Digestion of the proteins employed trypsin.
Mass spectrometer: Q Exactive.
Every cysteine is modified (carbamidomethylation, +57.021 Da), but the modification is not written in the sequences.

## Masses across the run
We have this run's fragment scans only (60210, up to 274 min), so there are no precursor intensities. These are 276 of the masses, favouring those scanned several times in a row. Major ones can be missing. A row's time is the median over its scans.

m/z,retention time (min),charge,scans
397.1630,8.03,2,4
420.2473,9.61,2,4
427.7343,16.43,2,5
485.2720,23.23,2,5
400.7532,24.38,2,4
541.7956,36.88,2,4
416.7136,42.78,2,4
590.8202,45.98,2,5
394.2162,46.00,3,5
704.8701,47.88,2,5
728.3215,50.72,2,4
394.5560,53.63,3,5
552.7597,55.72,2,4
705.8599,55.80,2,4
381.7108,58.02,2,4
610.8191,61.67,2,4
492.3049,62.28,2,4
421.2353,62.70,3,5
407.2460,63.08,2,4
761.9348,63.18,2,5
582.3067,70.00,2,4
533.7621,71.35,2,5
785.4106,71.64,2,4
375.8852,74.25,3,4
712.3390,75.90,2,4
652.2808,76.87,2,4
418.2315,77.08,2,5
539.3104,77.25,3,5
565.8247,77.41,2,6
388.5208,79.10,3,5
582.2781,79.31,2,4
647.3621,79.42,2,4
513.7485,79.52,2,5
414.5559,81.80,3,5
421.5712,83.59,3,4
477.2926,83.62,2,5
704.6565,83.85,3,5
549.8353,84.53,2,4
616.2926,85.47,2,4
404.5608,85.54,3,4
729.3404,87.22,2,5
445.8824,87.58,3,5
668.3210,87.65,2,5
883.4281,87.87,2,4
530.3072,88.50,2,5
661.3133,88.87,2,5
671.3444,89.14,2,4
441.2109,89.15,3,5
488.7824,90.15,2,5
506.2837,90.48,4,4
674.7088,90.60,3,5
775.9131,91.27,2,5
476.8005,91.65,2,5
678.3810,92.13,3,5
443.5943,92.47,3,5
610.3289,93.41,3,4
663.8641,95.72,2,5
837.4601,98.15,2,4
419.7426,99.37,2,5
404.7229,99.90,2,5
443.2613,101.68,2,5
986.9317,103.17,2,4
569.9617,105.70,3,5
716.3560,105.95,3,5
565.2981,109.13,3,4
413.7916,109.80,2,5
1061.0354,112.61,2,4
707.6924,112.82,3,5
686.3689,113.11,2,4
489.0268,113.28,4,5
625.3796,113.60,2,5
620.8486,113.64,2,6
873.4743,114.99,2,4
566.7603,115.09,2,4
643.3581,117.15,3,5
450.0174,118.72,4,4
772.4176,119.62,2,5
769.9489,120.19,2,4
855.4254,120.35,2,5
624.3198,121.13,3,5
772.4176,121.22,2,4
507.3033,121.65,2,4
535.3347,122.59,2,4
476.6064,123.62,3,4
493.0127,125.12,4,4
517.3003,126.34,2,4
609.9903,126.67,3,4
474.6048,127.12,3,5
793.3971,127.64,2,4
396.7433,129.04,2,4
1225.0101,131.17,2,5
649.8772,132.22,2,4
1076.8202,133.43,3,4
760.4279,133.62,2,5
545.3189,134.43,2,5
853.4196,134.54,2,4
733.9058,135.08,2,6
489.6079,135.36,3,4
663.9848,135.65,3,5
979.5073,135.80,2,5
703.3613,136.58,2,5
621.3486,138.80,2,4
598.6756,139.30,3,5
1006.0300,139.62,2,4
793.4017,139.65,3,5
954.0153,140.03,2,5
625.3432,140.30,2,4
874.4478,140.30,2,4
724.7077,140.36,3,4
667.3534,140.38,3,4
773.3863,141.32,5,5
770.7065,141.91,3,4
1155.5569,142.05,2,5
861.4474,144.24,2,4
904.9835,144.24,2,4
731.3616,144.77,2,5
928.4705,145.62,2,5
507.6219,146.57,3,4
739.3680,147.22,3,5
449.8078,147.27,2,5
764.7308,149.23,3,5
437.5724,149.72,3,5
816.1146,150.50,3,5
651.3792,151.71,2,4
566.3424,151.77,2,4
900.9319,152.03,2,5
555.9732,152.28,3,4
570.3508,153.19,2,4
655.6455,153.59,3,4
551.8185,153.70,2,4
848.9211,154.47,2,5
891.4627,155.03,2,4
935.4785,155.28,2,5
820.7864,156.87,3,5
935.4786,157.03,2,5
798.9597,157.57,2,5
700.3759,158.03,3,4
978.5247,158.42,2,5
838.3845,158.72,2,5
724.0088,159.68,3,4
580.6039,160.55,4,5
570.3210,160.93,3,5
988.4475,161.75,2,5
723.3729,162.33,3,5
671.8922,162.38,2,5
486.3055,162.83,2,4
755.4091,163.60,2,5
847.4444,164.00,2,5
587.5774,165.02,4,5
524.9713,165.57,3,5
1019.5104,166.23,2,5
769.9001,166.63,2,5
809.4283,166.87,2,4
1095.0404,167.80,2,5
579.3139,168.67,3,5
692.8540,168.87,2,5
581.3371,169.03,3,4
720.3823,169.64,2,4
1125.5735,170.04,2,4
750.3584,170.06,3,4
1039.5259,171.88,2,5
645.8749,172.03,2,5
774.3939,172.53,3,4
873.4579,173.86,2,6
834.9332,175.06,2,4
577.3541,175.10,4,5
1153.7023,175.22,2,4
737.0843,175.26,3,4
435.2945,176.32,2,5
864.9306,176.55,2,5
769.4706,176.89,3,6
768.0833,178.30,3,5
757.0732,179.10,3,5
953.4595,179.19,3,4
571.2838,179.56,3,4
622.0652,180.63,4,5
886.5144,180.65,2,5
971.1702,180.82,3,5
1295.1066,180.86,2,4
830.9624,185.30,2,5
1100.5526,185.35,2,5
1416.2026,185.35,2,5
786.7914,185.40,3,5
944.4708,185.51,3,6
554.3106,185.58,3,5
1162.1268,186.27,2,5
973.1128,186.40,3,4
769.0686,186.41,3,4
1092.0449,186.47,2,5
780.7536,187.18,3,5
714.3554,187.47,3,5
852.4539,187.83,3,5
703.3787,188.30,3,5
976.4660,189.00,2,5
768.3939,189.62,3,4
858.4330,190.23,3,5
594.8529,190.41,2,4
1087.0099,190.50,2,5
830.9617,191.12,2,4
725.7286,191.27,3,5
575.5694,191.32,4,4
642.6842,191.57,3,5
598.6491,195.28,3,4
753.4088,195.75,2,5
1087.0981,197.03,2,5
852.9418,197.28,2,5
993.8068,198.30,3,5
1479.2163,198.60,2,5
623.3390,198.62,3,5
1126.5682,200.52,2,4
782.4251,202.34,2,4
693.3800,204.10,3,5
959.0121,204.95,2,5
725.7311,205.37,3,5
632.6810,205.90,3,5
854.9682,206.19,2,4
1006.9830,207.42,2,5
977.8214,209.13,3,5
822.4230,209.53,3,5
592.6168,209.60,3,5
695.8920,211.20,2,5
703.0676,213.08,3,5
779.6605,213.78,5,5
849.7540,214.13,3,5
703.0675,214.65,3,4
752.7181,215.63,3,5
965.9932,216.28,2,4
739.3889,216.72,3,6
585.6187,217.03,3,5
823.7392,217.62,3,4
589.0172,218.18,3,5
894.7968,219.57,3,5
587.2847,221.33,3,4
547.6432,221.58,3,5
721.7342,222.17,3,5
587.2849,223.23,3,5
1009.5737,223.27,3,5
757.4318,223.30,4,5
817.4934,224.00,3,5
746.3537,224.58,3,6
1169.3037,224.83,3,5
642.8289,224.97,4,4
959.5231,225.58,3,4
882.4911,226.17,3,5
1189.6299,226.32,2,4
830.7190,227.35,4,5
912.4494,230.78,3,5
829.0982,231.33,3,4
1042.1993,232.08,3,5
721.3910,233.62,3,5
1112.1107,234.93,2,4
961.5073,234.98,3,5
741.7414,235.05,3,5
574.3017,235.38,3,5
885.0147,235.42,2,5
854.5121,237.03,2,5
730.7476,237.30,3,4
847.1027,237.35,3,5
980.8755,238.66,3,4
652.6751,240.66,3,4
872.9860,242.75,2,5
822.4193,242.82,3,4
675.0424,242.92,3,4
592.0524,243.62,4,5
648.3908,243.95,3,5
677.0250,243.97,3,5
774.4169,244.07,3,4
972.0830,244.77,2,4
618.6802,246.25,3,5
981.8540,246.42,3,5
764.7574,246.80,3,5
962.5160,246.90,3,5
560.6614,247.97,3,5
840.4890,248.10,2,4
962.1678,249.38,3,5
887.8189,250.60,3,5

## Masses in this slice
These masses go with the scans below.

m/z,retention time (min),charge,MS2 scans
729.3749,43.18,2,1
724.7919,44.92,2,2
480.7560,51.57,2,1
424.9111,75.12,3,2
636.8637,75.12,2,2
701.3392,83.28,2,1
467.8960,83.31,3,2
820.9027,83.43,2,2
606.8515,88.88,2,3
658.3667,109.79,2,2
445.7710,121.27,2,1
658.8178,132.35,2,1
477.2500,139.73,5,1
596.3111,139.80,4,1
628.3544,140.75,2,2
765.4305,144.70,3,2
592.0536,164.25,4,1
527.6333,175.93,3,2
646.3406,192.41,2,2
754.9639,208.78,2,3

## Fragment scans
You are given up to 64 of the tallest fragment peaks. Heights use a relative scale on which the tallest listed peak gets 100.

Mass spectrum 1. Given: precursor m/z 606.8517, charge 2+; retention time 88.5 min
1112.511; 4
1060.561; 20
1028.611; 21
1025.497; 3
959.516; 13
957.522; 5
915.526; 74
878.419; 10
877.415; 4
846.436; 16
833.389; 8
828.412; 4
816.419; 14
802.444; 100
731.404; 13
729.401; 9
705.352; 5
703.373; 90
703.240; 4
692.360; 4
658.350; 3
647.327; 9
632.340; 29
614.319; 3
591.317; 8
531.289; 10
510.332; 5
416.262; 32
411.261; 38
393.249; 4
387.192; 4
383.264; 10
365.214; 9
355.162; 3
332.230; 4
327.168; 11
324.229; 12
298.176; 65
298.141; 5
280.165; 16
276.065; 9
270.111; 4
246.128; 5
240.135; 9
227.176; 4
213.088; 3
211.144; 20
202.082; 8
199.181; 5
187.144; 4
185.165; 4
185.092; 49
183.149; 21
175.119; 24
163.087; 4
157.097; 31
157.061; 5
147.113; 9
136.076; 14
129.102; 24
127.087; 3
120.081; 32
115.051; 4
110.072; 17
Proposed sequence: SPILVATDVAAR
Posterior probability: 99%
Next best: nothing close
Peak identities: 802.44 y8, 703.37 y7, 915.53 y9, 298.18 b3, 185.09 b2, 411.26 b4, 416.26 y4, 157.10 a2, 632.34 y6, 175.12 y1, 1028.61 y10, 183.15 int PI-CO, 211.14 int PI, 280.17 b3-H2O, 324.23 int PIL, 531.29 y5, 383.26 a4, 510.33 b5, 199.18 int IL-CO, 227.18 int IL, 393.25 b4-H2O

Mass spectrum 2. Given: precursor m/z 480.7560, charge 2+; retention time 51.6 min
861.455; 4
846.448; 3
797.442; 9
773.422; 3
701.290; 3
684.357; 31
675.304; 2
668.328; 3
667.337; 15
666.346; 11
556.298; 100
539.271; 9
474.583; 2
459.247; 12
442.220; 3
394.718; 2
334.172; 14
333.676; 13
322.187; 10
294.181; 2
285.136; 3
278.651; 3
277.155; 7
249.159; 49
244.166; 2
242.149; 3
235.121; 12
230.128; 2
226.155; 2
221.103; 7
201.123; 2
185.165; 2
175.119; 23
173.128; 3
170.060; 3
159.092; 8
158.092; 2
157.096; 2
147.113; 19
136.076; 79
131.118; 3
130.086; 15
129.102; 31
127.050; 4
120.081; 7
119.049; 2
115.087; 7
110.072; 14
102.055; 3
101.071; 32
Proposed sequence: YLQPHFR
Posterior probability: 99%
Next best: nothing close
Peak identities: 556.30 y4, 136.08 Imm-Y, 249.16 a2, 101.07 Imm-Q, 684.36 y5, 175.12 y1, 667.34 y5-NH3, 334.17 y5-NH3++, 110.07 Imm-H, 235.12 int PH, 459.25 y3, 322.19 y2, 539.27 y4-NH3, 797.44 y6, 277.16 b2, 120.08 Imm-F, 442.22 y3-NH3, 285.14 int HF, 278.65 y4++, 242.15 int LQ, 158.09 y1-NH3

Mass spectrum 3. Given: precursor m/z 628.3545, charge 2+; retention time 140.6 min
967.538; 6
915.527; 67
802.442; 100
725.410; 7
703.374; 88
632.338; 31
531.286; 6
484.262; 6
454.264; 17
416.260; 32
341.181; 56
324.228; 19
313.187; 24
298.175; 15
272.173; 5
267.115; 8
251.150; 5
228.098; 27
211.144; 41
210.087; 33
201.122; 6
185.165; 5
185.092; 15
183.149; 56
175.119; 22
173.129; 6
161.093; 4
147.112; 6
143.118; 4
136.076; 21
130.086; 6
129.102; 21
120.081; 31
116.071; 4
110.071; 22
Against scan 1, this peptide measures about 43.01 Da heavier. Shared peaks include that scan's y1, y4, y5, y6, y7, y8 and y9. Shifted by that mass: that scan's b2 to 228.10, b3 to 341.18, b4 to 454.26.
Proposed sequence: [+43.0058]-SPILVATDVAAR
Posterior probability: 90%
Next best: nothing close
Peak identities: 802.44 y8, 703.37 y7, 915.53 y9, 183.15 int PI-CO, 341.18 b3, 211.14 int PI, 210.09 b2-H2O, 416.26 y4, 632.34 y6, 228.10 b2, 313.19 a3, 175.12 y1, 324.23 int PIL, 454.26 b4, 725.41 b7, 531.29 y5

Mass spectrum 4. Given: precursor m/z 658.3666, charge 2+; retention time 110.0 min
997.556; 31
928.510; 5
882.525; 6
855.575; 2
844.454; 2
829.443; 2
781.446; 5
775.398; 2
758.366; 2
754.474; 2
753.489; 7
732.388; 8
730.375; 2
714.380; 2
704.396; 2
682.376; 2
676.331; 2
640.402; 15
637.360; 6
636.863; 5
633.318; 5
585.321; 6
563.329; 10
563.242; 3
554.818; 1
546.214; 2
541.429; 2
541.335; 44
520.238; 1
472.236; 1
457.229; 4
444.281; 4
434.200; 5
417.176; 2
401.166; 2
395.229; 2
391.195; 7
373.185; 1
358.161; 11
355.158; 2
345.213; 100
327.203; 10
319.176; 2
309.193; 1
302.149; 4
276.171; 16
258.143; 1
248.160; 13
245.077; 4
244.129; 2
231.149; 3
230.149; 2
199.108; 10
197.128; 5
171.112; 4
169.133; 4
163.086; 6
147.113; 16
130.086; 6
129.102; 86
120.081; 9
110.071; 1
Proposed sequence: [+43.0058]-FKDEIVPVPTK
Posterior probability: 90%
Next best: nothing close
Peak identities: 345.21 y3, 129.10 y1-H2O, 541.34 y5, 997.56 y9, 147.11 y1, 640.40 y6, 248.16 y2, 358.16 int DEI, 327.20 y3-H2O, 563.33 y10++, 199.11 int PT, 120.08 Imm-F, 753.49 y7, 163.09 a1, 882.53 y8, 130.09 y1-NH3, 434.20 b3, 197.13 int VP, 457.23 int DEIV, 169.13 int VP-CO, 302.15 b2-NH3, 171.11 int PT-CO, 245.08 int DE, 444.28 y4, 563.24 b4, 775.40 b6, 417.18 b3-NH3, 230.15 y2-H2O, 319.18 b2, 676.33 b5, 395.23 int PVPT, 546.21 b4-NH3, 758.37 b6-NH3, 244.13 int KD, 554.82 y10-NH3++

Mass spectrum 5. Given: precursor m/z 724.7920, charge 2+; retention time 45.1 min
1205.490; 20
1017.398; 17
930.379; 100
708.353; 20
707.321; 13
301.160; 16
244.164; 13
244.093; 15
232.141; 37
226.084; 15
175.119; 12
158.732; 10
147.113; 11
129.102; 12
Proposed sequence: ENSTSPCYYDGR
Posterior probability: 90%
Next best: nothing close
Peak identities: 930.38 y7, 232.14 y2, 1205.49 y10, 226.08 b2-H2O, 244.09 b2, 175.12 y1

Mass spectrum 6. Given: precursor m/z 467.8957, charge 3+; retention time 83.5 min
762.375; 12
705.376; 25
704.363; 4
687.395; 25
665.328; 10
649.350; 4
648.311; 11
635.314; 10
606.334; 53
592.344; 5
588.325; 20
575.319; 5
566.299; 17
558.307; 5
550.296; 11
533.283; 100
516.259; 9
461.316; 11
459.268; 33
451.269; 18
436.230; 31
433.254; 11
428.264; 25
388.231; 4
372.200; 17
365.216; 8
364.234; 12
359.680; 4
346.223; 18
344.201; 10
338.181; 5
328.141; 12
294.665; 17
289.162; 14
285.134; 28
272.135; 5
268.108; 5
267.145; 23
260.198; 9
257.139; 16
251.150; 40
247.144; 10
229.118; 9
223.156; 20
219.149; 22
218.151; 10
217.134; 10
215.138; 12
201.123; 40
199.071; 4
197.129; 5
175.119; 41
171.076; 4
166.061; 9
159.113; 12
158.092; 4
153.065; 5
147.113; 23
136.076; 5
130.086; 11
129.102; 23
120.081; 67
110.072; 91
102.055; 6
Proposed sequence: HLLSDSTDPFNR
Posterior probability: 99%
Next best: nothing close
Peak identities: 533.28 y4, 110.07 Imm-H, 120.08 Imm-F, 175.12 y1, 251.15 b2, 201.12 int LS, 436.23 y3, 267.15 y4++, 223.16 a2, 346.22 b3-H2O, 451.27 b4, 566.30 b5, 289.16 y2, 364.23 b3, 433.25 b4-H2O, 648.31 y5, 635.31 b6-H2O, 217.13 b4-H2O++, 516.26 y4-NH3, 272.14 y2-NH3, 158.09 y1-NH3

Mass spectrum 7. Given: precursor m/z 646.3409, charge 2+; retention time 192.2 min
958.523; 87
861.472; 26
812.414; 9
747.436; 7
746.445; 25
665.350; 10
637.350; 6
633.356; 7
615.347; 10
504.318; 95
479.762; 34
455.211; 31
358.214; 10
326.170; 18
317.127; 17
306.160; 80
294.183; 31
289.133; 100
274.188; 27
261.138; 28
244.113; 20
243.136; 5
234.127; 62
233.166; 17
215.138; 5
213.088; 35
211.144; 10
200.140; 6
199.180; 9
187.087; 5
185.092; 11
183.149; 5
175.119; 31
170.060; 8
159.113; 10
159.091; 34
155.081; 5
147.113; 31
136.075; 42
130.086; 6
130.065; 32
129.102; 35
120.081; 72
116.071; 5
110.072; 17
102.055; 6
Proposed sequence: WFPDIEPLFK
Posterior probability: 99%
Next best: nothing close
Peak identities: 504.32 y4, 958.52 y8, 306.16 a2, 120.08 Imm-F, 213.09 int PD, 129.10 y1-H2O, 159.09 Imm-W, 479.76 y8++, 294.18 y2, 147.11 y1, 455.21 int PDIE, 861.47 y7, 746.45 y6, 326.17 int PDI, 185.09 int PD-CO, 615.35 y5-H2O, 211.14 int PL, 665.35 int PDIEPL, 358.21 int PLF, 633.36 y5, 102.06 Imm-E, 130.09 y1-NH3, 215.14 int IE-CO, 243.14 int IE, 183.15 int PL-CO

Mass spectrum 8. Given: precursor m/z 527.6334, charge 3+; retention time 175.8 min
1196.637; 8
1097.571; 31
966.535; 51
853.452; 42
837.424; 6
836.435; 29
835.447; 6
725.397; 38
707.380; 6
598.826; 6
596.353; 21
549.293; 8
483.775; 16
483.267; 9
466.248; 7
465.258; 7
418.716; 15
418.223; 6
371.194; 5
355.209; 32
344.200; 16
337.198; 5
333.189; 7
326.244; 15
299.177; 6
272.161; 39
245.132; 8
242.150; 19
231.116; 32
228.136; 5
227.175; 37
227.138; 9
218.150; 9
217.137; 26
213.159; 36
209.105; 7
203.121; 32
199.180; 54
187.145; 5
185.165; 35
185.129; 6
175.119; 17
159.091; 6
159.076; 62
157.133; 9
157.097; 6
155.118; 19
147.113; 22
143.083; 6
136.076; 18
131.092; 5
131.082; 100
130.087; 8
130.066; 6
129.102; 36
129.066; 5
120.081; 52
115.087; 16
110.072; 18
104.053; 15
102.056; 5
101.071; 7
Proposed sequence: SALIVMLQELQHAK
Posterior probability: 99%
Next best: nothing close
Peak identities: 131.08 a2, 159.08 b2, 199.18 int LI-CO, 966.54 y8, 853.45 y7, 272.16 b3, 725.40 y6, 227.18 int LI, 129.10 y1-H2O, 213.16 int IV, 185.17 int IV-CO, 355.21 y3, 203.12 int VM-CO, 231.12 int VM, 1097.57 y9, 836.44 y7-NH3, 217.14 int ML-CO, 147.11 y1, 596.35 y5, 242.15 int LQ, 110.07 Imm-H, 344.20 int IVM, 483.78 y8++, 326.24 int LIV, 104.05 Imm-M, 418.72 y7-NH3++, 218.15 y2, 483.27 y4, 157.13 int AL-CO, 130.09 y1-NH3, 245.13 int ML, 1196.64 y10, 549.29 y9++, 101.07 Imm-Q, 209.11 int HA, 465.26 y4-H2O, 707.38 y6-H2O, 598.83 y10++, 835.45 y7-H2O, 418.22 y7-H2O++, 185.13 int AL, 337.20 y3-H2O, 371.19 int LQE, 102.06 Imm-E

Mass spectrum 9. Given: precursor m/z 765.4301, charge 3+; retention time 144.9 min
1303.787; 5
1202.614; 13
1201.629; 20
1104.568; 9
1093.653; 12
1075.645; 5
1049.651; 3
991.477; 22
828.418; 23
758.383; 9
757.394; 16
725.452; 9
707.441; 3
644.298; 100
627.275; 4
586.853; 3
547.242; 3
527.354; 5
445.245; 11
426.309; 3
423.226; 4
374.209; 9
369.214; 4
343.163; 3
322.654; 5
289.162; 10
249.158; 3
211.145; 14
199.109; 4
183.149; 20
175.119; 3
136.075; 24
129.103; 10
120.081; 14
Proposed sequence: KLLATPTPLGTPLYAIPEENR
Posterior probability: 99%
Next best: nothing close
Peak identities: 644.30 y5, 136.08 Imm-Y, 828.42 y7, 991.48 y8, 183.15 int PL-CO, 1201.63 y10, 757.39 y6, 211.15 int PL, 1093.65 b11, 445.25 int PLYA, 289.16 y2, 725.45 b7, 374.21 int PLY, 1104.57 y9, 322.65 y5++, 527.35 b5, 1075.65 b11-H2O, 1303.79 b13, 199.11 int TP, 627.28 y5-NH3, 369.21 int TPLG, 547.24 y4, 586.85 b12-H2O++, 707.44 b7-H2O, 426.31 b4, 175.12 y1

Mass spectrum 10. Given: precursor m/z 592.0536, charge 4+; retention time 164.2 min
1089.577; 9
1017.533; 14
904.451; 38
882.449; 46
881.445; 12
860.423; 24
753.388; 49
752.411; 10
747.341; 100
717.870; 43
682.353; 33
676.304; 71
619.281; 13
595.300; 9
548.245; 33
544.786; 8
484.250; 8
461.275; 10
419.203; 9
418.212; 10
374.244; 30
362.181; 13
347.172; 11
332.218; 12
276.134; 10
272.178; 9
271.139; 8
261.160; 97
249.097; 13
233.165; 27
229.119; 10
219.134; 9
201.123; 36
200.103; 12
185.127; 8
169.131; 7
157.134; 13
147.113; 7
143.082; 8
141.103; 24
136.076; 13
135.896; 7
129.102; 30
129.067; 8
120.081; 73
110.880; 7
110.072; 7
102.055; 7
Proposed sequence: [-17.0265]-QHLGEAGALAAGAFALYEKHEAK
Posterior probability: 99%
Next best: nothing close
Peak identities: 747.34 b8, 120.08 Imm-F, 676.30 b7, 753.39 y14++, 717.87 y13++, 904.45 y7, 201.12 y2-NH3, 682.35 y12++, 548.25 b5, 129.10 y1-H2O, 860.42 b9, 1017.53 y8, 619.28 b6, 157.13 int AL-CO, 136.08 Imm-Y, 362.18 b3, 249.10 b2, 200.10 int AGA, 347.17 int AGAF, 276.13 int GAF, 419.20 b4, 185.13 int AL, 143.08 int AA, 129.07 int AG, 484.25 y4, 271.14 int AAGA, 544.79 y9++, 102.06 Imm-E, 110.07 Imm-H, 147.11 y1

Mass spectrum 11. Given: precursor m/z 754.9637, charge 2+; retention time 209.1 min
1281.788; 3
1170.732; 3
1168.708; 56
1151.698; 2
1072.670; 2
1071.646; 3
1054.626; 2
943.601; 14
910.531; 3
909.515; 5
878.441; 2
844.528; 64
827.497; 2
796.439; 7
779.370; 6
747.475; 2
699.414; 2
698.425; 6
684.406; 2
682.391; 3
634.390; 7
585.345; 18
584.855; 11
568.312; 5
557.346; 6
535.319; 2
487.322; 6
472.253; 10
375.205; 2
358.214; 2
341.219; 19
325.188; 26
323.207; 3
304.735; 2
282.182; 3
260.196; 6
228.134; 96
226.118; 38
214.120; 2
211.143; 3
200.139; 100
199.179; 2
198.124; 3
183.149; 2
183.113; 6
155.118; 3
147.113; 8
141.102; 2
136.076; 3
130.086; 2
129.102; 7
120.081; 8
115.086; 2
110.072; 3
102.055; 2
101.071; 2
Proposed sequence: NIIPQVPLFNILK
Posterior probability: 99%
Next best: nothing close
Peak identities: 200.14 a2, 228.13 b2, 844.53 y7, 1168.71 y10, 226.12 int PQ, 325.19 int PQV, 341.22 b3, 943.60 y8, 584.86 y10++, 472.25 int PLFN, 147.11 y1, 120.08 Imm-F, 634.39 y5, 129.10 y1-H2O, 260.20 y2, 698.43 int PLFNIL, 487.32 y4, 1281.79 y11, 682.39 int PQVPLF, 323.21 b3-H2O, 1071.65 y9, 211.14 int IP, 198.12 int PQ-CO, 535.32 int PQVPL, 1054.63 y9-NH3, 747.48 y6, 358.21 int PLF, 130.09 y1-NH3, 827.50 y7-NH3, 101.07 Imm-Q, 375.21 int LFN, 183.15 int IP-CO

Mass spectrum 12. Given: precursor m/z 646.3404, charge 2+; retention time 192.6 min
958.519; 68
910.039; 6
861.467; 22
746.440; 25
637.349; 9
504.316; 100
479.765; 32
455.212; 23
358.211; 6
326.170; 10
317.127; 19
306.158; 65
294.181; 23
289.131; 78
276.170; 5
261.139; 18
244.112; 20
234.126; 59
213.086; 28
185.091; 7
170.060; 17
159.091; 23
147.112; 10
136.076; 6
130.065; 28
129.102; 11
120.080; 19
The same precursor as scan 7 and at about the same time. Shared peaks include that scan's y1, y2, y4, y6, y7, y8 and y8++.
Proposed sequence: WFPDIEPLFK
Posterior probability: 99%
Next best: nothing close
Peak identities: 504.32 y4, 958.52 y8, 306.16 a2, 479.77 y8++, 213.09 int PD, 746.44 y6, 294.18 y2, 455.21 int PDIE, 159.09 Imm-W, 861.47 y7, 120.08 Imm-F, 129.10 y1-H2O, 147.11 y1, 326.17 int PDI, 185.09 int PD-CO, 358.21 int PLF, 276.17 y2-H2O

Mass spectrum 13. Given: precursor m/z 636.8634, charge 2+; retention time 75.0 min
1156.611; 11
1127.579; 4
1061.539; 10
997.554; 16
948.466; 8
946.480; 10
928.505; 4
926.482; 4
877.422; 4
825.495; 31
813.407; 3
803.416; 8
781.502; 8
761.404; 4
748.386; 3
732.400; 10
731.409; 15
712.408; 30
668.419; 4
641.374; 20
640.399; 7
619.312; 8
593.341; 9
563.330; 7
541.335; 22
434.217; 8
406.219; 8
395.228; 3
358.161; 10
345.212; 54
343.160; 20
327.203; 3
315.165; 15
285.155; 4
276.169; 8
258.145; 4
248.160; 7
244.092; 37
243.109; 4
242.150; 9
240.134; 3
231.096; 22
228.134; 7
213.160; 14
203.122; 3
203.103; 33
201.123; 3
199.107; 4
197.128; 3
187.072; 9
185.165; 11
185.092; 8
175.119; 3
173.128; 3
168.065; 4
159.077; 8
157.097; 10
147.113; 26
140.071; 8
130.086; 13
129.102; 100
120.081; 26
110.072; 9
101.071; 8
Against scan 4, the neutral mass is about 43.01 Da lighter. The peaks in common include that scan's y1, y2, y3, y5, y6, y9 and y10++. Moved by the same mass: scan 4's b2 to 276.17, b6 to 732.40.
Proposed sequence: FKDEIVPVPTK
Posterior probability: 99%
Next best: nothing close
Peak identities: 129.10 y1-H2O, 345.21 y3, 147.11 y1, 120.08 Imm-F, 541.34 y5, 997.55 y9, 130.09 y1-NH3, 732.40 b6, 358.16 int DEI, 406.22 b7-H2O++, 276.17 b2, 640.40 y6, 248.16 y2, 563.33 y10++, 928.51 b8, 327.20 y3-H2O, 395.23 int PVPT

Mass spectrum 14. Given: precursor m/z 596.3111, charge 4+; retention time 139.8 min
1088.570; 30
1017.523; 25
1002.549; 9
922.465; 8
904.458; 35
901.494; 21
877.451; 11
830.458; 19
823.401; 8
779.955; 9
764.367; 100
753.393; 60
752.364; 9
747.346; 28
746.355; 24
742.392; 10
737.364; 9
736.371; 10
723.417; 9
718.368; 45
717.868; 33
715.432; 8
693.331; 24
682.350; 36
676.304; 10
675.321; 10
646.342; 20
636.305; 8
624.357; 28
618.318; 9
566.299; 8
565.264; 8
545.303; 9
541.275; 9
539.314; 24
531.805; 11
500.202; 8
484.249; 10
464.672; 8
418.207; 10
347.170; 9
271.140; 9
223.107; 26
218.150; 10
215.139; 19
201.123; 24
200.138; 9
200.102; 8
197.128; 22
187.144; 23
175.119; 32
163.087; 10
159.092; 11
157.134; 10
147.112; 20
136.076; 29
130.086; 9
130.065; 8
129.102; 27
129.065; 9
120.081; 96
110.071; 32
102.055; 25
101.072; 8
Relative to scan 10, this peptide measures about 17.03 Da heavier. Recurring here: scan 10's y1, y4, y7, y8, y12++, y13++ and y14++. Moved by the same mass: scan 10's b5 to 565.26, b6 to 636.31, b7 to 693.33, b8 to 764.37, b9 to 877.45.
Proposed sequence: QHLGEAGALAAGAFALYEKHEAK
Posterior probability: 99%
Next best: nothing close
Peak identities: 764.37 b8, 120.08 Imm-F, 753.39 y14++, 718.37 y13++ isotope, 682.35 y12++, 904.46 y7, 717.87 y13++, 110.07 Imm-H, 1088.57 y9, 136.08 Imm-Y, 747.35 b8-NH3, 129.10 y1-H2O, 102.06 Imm-E, 1017.52 y8, 693.33 b7, 201.12 y2-NH3, 746.36 b8-H2O, 147.11 y1, 877.45 b9, 484.25 y4, 218.15 y2, 676.30 b7-NH3, 736.37 a8, 675.32 b7-H2O, 618.32 y10++, 129.07 int AG, 130.09 y1-NH3, 200.14 y2-H2O, 347.17 b7++, 271.14 int AAGA, 636.31 b6, 565.26 b5, 101.07 a1, 200.10 int AGA

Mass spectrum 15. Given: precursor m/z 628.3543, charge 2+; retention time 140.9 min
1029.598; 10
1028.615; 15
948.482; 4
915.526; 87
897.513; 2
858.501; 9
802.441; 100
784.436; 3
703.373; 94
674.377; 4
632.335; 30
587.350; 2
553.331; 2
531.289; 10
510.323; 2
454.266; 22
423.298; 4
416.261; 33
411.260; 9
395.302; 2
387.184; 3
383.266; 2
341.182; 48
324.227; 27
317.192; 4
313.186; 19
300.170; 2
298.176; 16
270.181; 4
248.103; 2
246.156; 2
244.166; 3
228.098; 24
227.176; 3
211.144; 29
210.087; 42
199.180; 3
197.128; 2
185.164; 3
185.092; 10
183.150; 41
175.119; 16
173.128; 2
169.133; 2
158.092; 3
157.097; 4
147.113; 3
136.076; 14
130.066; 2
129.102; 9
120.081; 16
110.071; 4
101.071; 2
Same precursor as scan 3 and at about the same time. Recurring here: scan 3's b4, y1, y4, y5, y6, y7, y8 and y9.
Proposed sequence: [+43.0058]-SPILVATDVAAR
Posterior probability: 90%
Next best: nothing close
Peak identities: 802.44 y8, 703.37 y7, 915.53 y9, 341.18 b3, 210.09 b2-H2O, 183.15 int PI-CO, 416.26 y4, 632.34 y6, 211.14 int PI, 324.23 int PIL, 228.10 b2, 454.27 b4, 313.19 a3, 175.12 y1, 1028.62 y10, 531.29 y5, 317.19 y3, 423.30 int PILV, 199.18 int IL-CO, 784.44 y8-H2O, 158.09 y1-NH3, 227.18 int IL, 246.16 y2, 897.51 y9-H2O, 300.17 y3-NH3, 553.33 b5

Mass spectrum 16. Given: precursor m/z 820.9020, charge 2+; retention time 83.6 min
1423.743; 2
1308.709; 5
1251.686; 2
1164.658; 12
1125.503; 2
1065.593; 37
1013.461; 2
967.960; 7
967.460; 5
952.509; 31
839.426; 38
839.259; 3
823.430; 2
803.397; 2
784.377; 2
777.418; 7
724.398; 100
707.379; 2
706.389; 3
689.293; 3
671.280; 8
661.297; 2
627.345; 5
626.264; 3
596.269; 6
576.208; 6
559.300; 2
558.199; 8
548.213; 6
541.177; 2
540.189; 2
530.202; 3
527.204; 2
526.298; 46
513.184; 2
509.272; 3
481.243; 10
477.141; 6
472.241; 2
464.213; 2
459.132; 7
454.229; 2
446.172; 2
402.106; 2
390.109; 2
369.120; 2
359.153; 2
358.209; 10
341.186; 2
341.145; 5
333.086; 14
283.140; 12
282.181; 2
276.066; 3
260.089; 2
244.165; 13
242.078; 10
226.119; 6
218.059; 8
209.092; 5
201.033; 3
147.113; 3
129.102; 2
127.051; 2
Proposed sequence: no confident match

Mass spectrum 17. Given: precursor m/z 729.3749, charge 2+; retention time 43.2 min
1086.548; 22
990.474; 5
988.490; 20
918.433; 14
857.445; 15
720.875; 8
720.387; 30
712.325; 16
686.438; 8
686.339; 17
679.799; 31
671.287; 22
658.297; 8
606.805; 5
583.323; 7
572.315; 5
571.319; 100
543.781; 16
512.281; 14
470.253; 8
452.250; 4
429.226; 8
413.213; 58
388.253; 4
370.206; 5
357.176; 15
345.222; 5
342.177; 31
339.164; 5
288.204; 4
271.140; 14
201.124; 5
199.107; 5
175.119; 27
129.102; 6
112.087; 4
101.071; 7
Proposed sequence: EVQIMHHLTGHR
Posterior probability: 99%
Next best: nothing close
Peak identities: 720.39 y6, 175.12 y1, 988.49 b8, 357.18 b3, 857.45 y7, 470.25 b4, 429.23 y7++, 720.88 p-NH3++, 583.32 y5, 101.07 Imm-Q, 339.16 b3-H2O, 606.81 y10-NH3++, 201.12 a2, 452.25 b4-H2O, 112.09 Imm-R-NH3

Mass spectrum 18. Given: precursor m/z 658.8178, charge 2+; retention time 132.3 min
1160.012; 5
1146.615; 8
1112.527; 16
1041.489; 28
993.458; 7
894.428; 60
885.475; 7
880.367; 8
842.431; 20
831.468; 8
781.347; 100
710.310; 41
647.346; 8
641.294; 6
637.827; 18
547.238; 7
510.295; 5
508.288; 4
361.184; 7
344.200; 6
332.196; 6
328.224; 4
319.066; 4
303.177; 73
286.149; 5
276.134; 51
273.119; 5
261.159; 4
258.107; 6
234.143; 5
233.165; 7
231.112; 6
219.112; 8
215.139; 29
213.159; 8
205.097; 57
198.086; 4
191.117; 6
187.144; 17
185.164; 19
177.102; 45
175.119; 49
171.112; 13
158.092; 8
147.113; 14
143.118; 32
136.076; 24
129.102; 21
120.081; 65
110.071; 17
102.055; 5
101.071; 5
Proposed sequence: GFAFLAYEDQR
Posterior probability: 99%
Next best: nothing close
Peak identities: 781.35 y6, 303.18 y2, 120.08 Imm-F, 894.43 y7, 205.10 b2, 276.13 b3, 175.12 y1, 177.10 a2, 710.31 y5, 1041.49 y8, 136.08 Imm-Y, 1112.53 y9, 158.09 y1-NH3, 219.11 int FA, 233.17 int FL-CO, 547.24 y4, 191.12 int FA-CO, 332.20 int AFL, 101.07 Imm-Q, 286.15 y2-NH3, 102.06 Imm-E, 261.16 int FL

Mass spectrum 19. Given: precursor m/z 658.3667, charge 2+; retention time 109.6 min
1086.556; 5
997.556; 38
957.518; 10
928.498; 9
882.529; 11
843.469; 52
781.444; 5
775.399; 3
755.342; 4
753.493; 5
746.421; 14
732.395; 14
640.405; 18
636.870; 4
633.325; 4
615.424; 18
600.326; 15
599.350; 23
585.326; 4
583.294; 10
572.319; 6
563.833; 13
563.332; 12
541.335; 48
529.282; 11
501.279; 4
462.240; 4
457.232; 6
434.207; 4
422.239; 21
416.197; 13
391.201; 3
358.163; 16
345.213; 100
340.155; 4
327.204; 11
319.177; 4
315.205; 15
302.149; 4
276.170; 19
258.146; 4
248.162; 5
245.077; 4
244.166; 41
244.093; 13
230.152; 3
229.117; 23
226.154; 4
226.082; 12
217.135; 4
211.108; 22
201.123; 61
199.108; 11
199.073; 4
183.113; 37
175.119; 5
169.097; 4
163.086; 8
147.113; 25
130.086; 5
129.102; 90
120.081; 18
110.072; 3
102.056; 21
The same precursor as scan 4 and at about the same time. Recurring here: scan 4's y2, y3, y5, y6, y7, y8, y9 and y10++.
Proposed sequence: [+43.0058]-FKDEIVPVPTK
Posterior probability: 85%
Next best: nothing close
Peak identities: 345.21 y3, 129.10 y1-H2O, 541.34 y5, 997.56 y9, 147.11 y1, 102.06 Imm-E, 640.41 y6, 120.08 Imm-F, 358.16 int DEI, 416.20 b3-H2O, 563.83 y10++ isotope, 563.33 y10++, 882.53 y8, 327.20 y3-H2O, 163.09 a1, 457.23 int DEIV, 753.49 y7, 248.16 y2, 130.09 y1-NH3, 302.15 b2-NH3, 434.21 b3, 319.18 b2, 775.40 b6, 230.15 y2-H2O

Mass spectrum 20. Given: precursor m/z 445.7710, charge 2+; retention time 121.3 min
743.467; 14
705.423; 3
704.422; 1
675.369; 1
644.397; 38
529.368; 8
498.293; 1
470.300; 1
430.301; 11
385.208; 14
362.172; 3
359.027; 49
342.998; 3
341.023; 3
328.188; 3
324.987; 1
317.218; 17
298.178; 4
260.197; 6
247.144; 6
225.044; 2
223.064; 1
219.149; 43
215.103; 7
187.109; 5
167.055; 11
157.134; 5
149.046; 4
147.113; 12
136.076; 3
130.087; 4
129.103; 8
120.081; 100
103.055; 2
Proposed sequence: FVDVLGLK
Posterior probability: 99%
Next best: nothing close
Peak identities: 120.08 Imm-F, 219.15 a2, 644.40 y6, 317.22 y3, 385.21 int DVLG, 743.47 y7, 147.11 y1, 430.30 y4, 529.37 y5, 129.10 y1-H2O, 215.10 int VD, 260.20 y2, 247.14 b2, 187.11 int VD-CO, 130.09 y1-NH3, 328.19 int DVL, 362.17 b3

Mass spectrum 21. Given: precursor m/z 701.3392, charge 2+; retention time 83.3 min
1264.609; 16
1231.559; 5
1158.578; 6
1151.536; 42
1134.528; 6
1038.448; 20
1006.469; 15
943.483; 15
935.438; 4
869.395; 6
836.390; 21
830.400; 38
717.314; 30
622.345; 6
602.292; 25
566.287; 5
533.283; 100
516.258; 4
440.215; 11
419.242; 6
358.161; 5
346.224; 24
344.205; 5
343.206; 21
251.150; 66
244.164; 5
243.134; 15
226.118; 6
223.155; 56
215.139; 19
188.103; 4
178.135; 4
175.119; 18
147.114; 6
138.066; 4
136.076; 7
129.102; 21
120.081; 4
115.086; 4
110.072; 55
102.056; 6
The same neutral mass as scan 6, in a different charge state and at about the same time. Shared peaks include scan 6's b2, b5, y1 and y4.
Proposed sequence: HLLSDSTDPFNR
Posterior probability: 99%
Next best: nothing close
Peak identities: 533.28 y4, 251.15 b2, 223.16 a2, 110.07 Imm-H, 1151.54 y10, 346.22 b3-H2O, 836.39 y7, 1038.45 y9, 175.12 y1, 1264.61 y11, 869.40 b8, 566.29 b5, 516.26 y4-NH3, 120.08 Imm-F

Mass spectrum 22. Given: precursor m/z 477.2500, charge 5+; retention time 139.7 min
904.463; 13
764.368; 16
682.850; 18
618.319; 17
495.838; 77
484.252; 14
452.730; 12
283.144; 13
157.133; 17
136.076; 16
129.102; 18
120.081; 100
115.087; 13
The same neutral mass as scan 14, at another charge and at about the same time. Shared peaks include scan 14's b8, y4, y7 and y10++.
Proposed sequence: QHLGEAGALAAGAFALYEKHEAK
Posterior probability: 60%
Next best: nothing close
Peak identities: 120.08 Imm-F, 129.10 y1-H2O, 618.32 y10++, 764.37 b8, 136.08 Imm-Y, 484.25 y4, 904.46 y7, 283.14 b5++, 452.73 y7++

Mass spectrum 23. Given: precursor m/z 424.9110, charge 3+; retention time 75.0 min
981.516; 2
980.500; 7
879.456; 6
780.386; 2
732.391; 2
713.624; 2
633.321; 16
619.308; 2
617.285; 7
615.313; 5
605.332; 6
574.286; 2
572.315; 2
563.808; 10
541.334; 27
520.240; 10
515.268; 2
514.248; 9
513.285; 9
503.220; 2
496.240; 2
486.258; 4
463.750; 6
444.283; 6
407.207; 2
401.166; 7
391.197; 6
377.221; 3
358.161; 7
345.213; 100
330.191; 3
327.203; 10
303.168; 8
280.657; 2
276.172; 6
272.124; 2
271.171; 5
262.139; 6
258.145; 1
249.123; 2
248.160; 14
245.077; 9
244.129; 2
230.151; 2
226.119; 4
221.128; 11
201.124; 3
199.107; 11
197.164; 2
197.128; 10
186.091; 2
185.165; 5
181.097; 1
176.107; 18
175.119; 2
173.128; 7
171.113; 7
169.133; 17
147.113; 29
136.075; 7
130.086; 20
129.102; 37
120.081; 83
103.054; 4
The same neutral mass as scan 13, in a different charge state and at about the same time. Shared peaks include that scan's b2, b6, y1, y2, y3 and y5.
Proposed sequence: FKDEIVPVPTK
Posterior probability: 99%
Next best: nothing close
Peak identities: 345.21 y3, 120.08 Imm-F, 129.10 y1-H2O, 147.11 y1, 541.33 y5, 130.09 y1-NH3, 169.13 int VP-CO, 633.32 b5, 248.16 y2, 199.11 int PT, 327.20 y3-H2O, 197.13 int VP, 520.24 b4, 563.81 b10++, 513.29 b9++, 245.08 int DE, 358.16 int DEI, 171.11 int PT-CO, 605.33 a5, 276.17 b2, 444.28 y4, 391.20 b3, 271.17 y5++, 615.31 b5-H2O, 486.26 int KDEI, 244.13 int KD, 230.15 y2-H2O, 732.39 b6, 181.10 int PT-H2O

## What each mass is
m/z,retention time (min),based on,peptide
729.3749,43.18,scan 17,EVQIMHHLTGHR
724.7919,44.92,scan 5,ENSTSPCYYDGR
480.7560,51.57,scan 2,YLQPHFR
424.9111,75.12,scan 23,FKDEIVPVPTK
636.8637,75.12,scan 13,FKDEIVPVPTK
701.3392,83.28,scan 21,HLLSDSTDPFNR
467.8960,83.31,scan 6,HLLSDSTDPFNR
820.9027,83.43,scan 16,unknown
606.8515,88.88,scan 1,SPILVATDVAAR
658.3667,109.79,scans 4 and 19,[+43.0058]-FKDEIVPVPTK
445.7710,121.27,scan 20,FVDVLGLK
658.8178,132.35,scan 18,GFAFLAYEDQR
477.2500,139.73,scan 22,QHLGEAGALAAGAFALYEKHEAK (uncertain)
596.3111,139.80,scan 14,QHLGEAGALAAGAFALYEKHEAK
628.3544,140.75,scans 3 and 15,[+43.0058]-SPILVATDVAAR
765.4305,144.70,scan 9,KLLATPTPLGTPLYAIPEENR
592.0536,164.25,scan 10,[-17.0265]-QHLGEAGALAAGAFALYEKHEAK
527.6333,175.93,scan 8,SALIVMLQELQHAK
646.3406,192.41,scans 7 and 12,WFPDIEPLFK
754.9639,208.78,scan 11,NIIPQVPLFNILK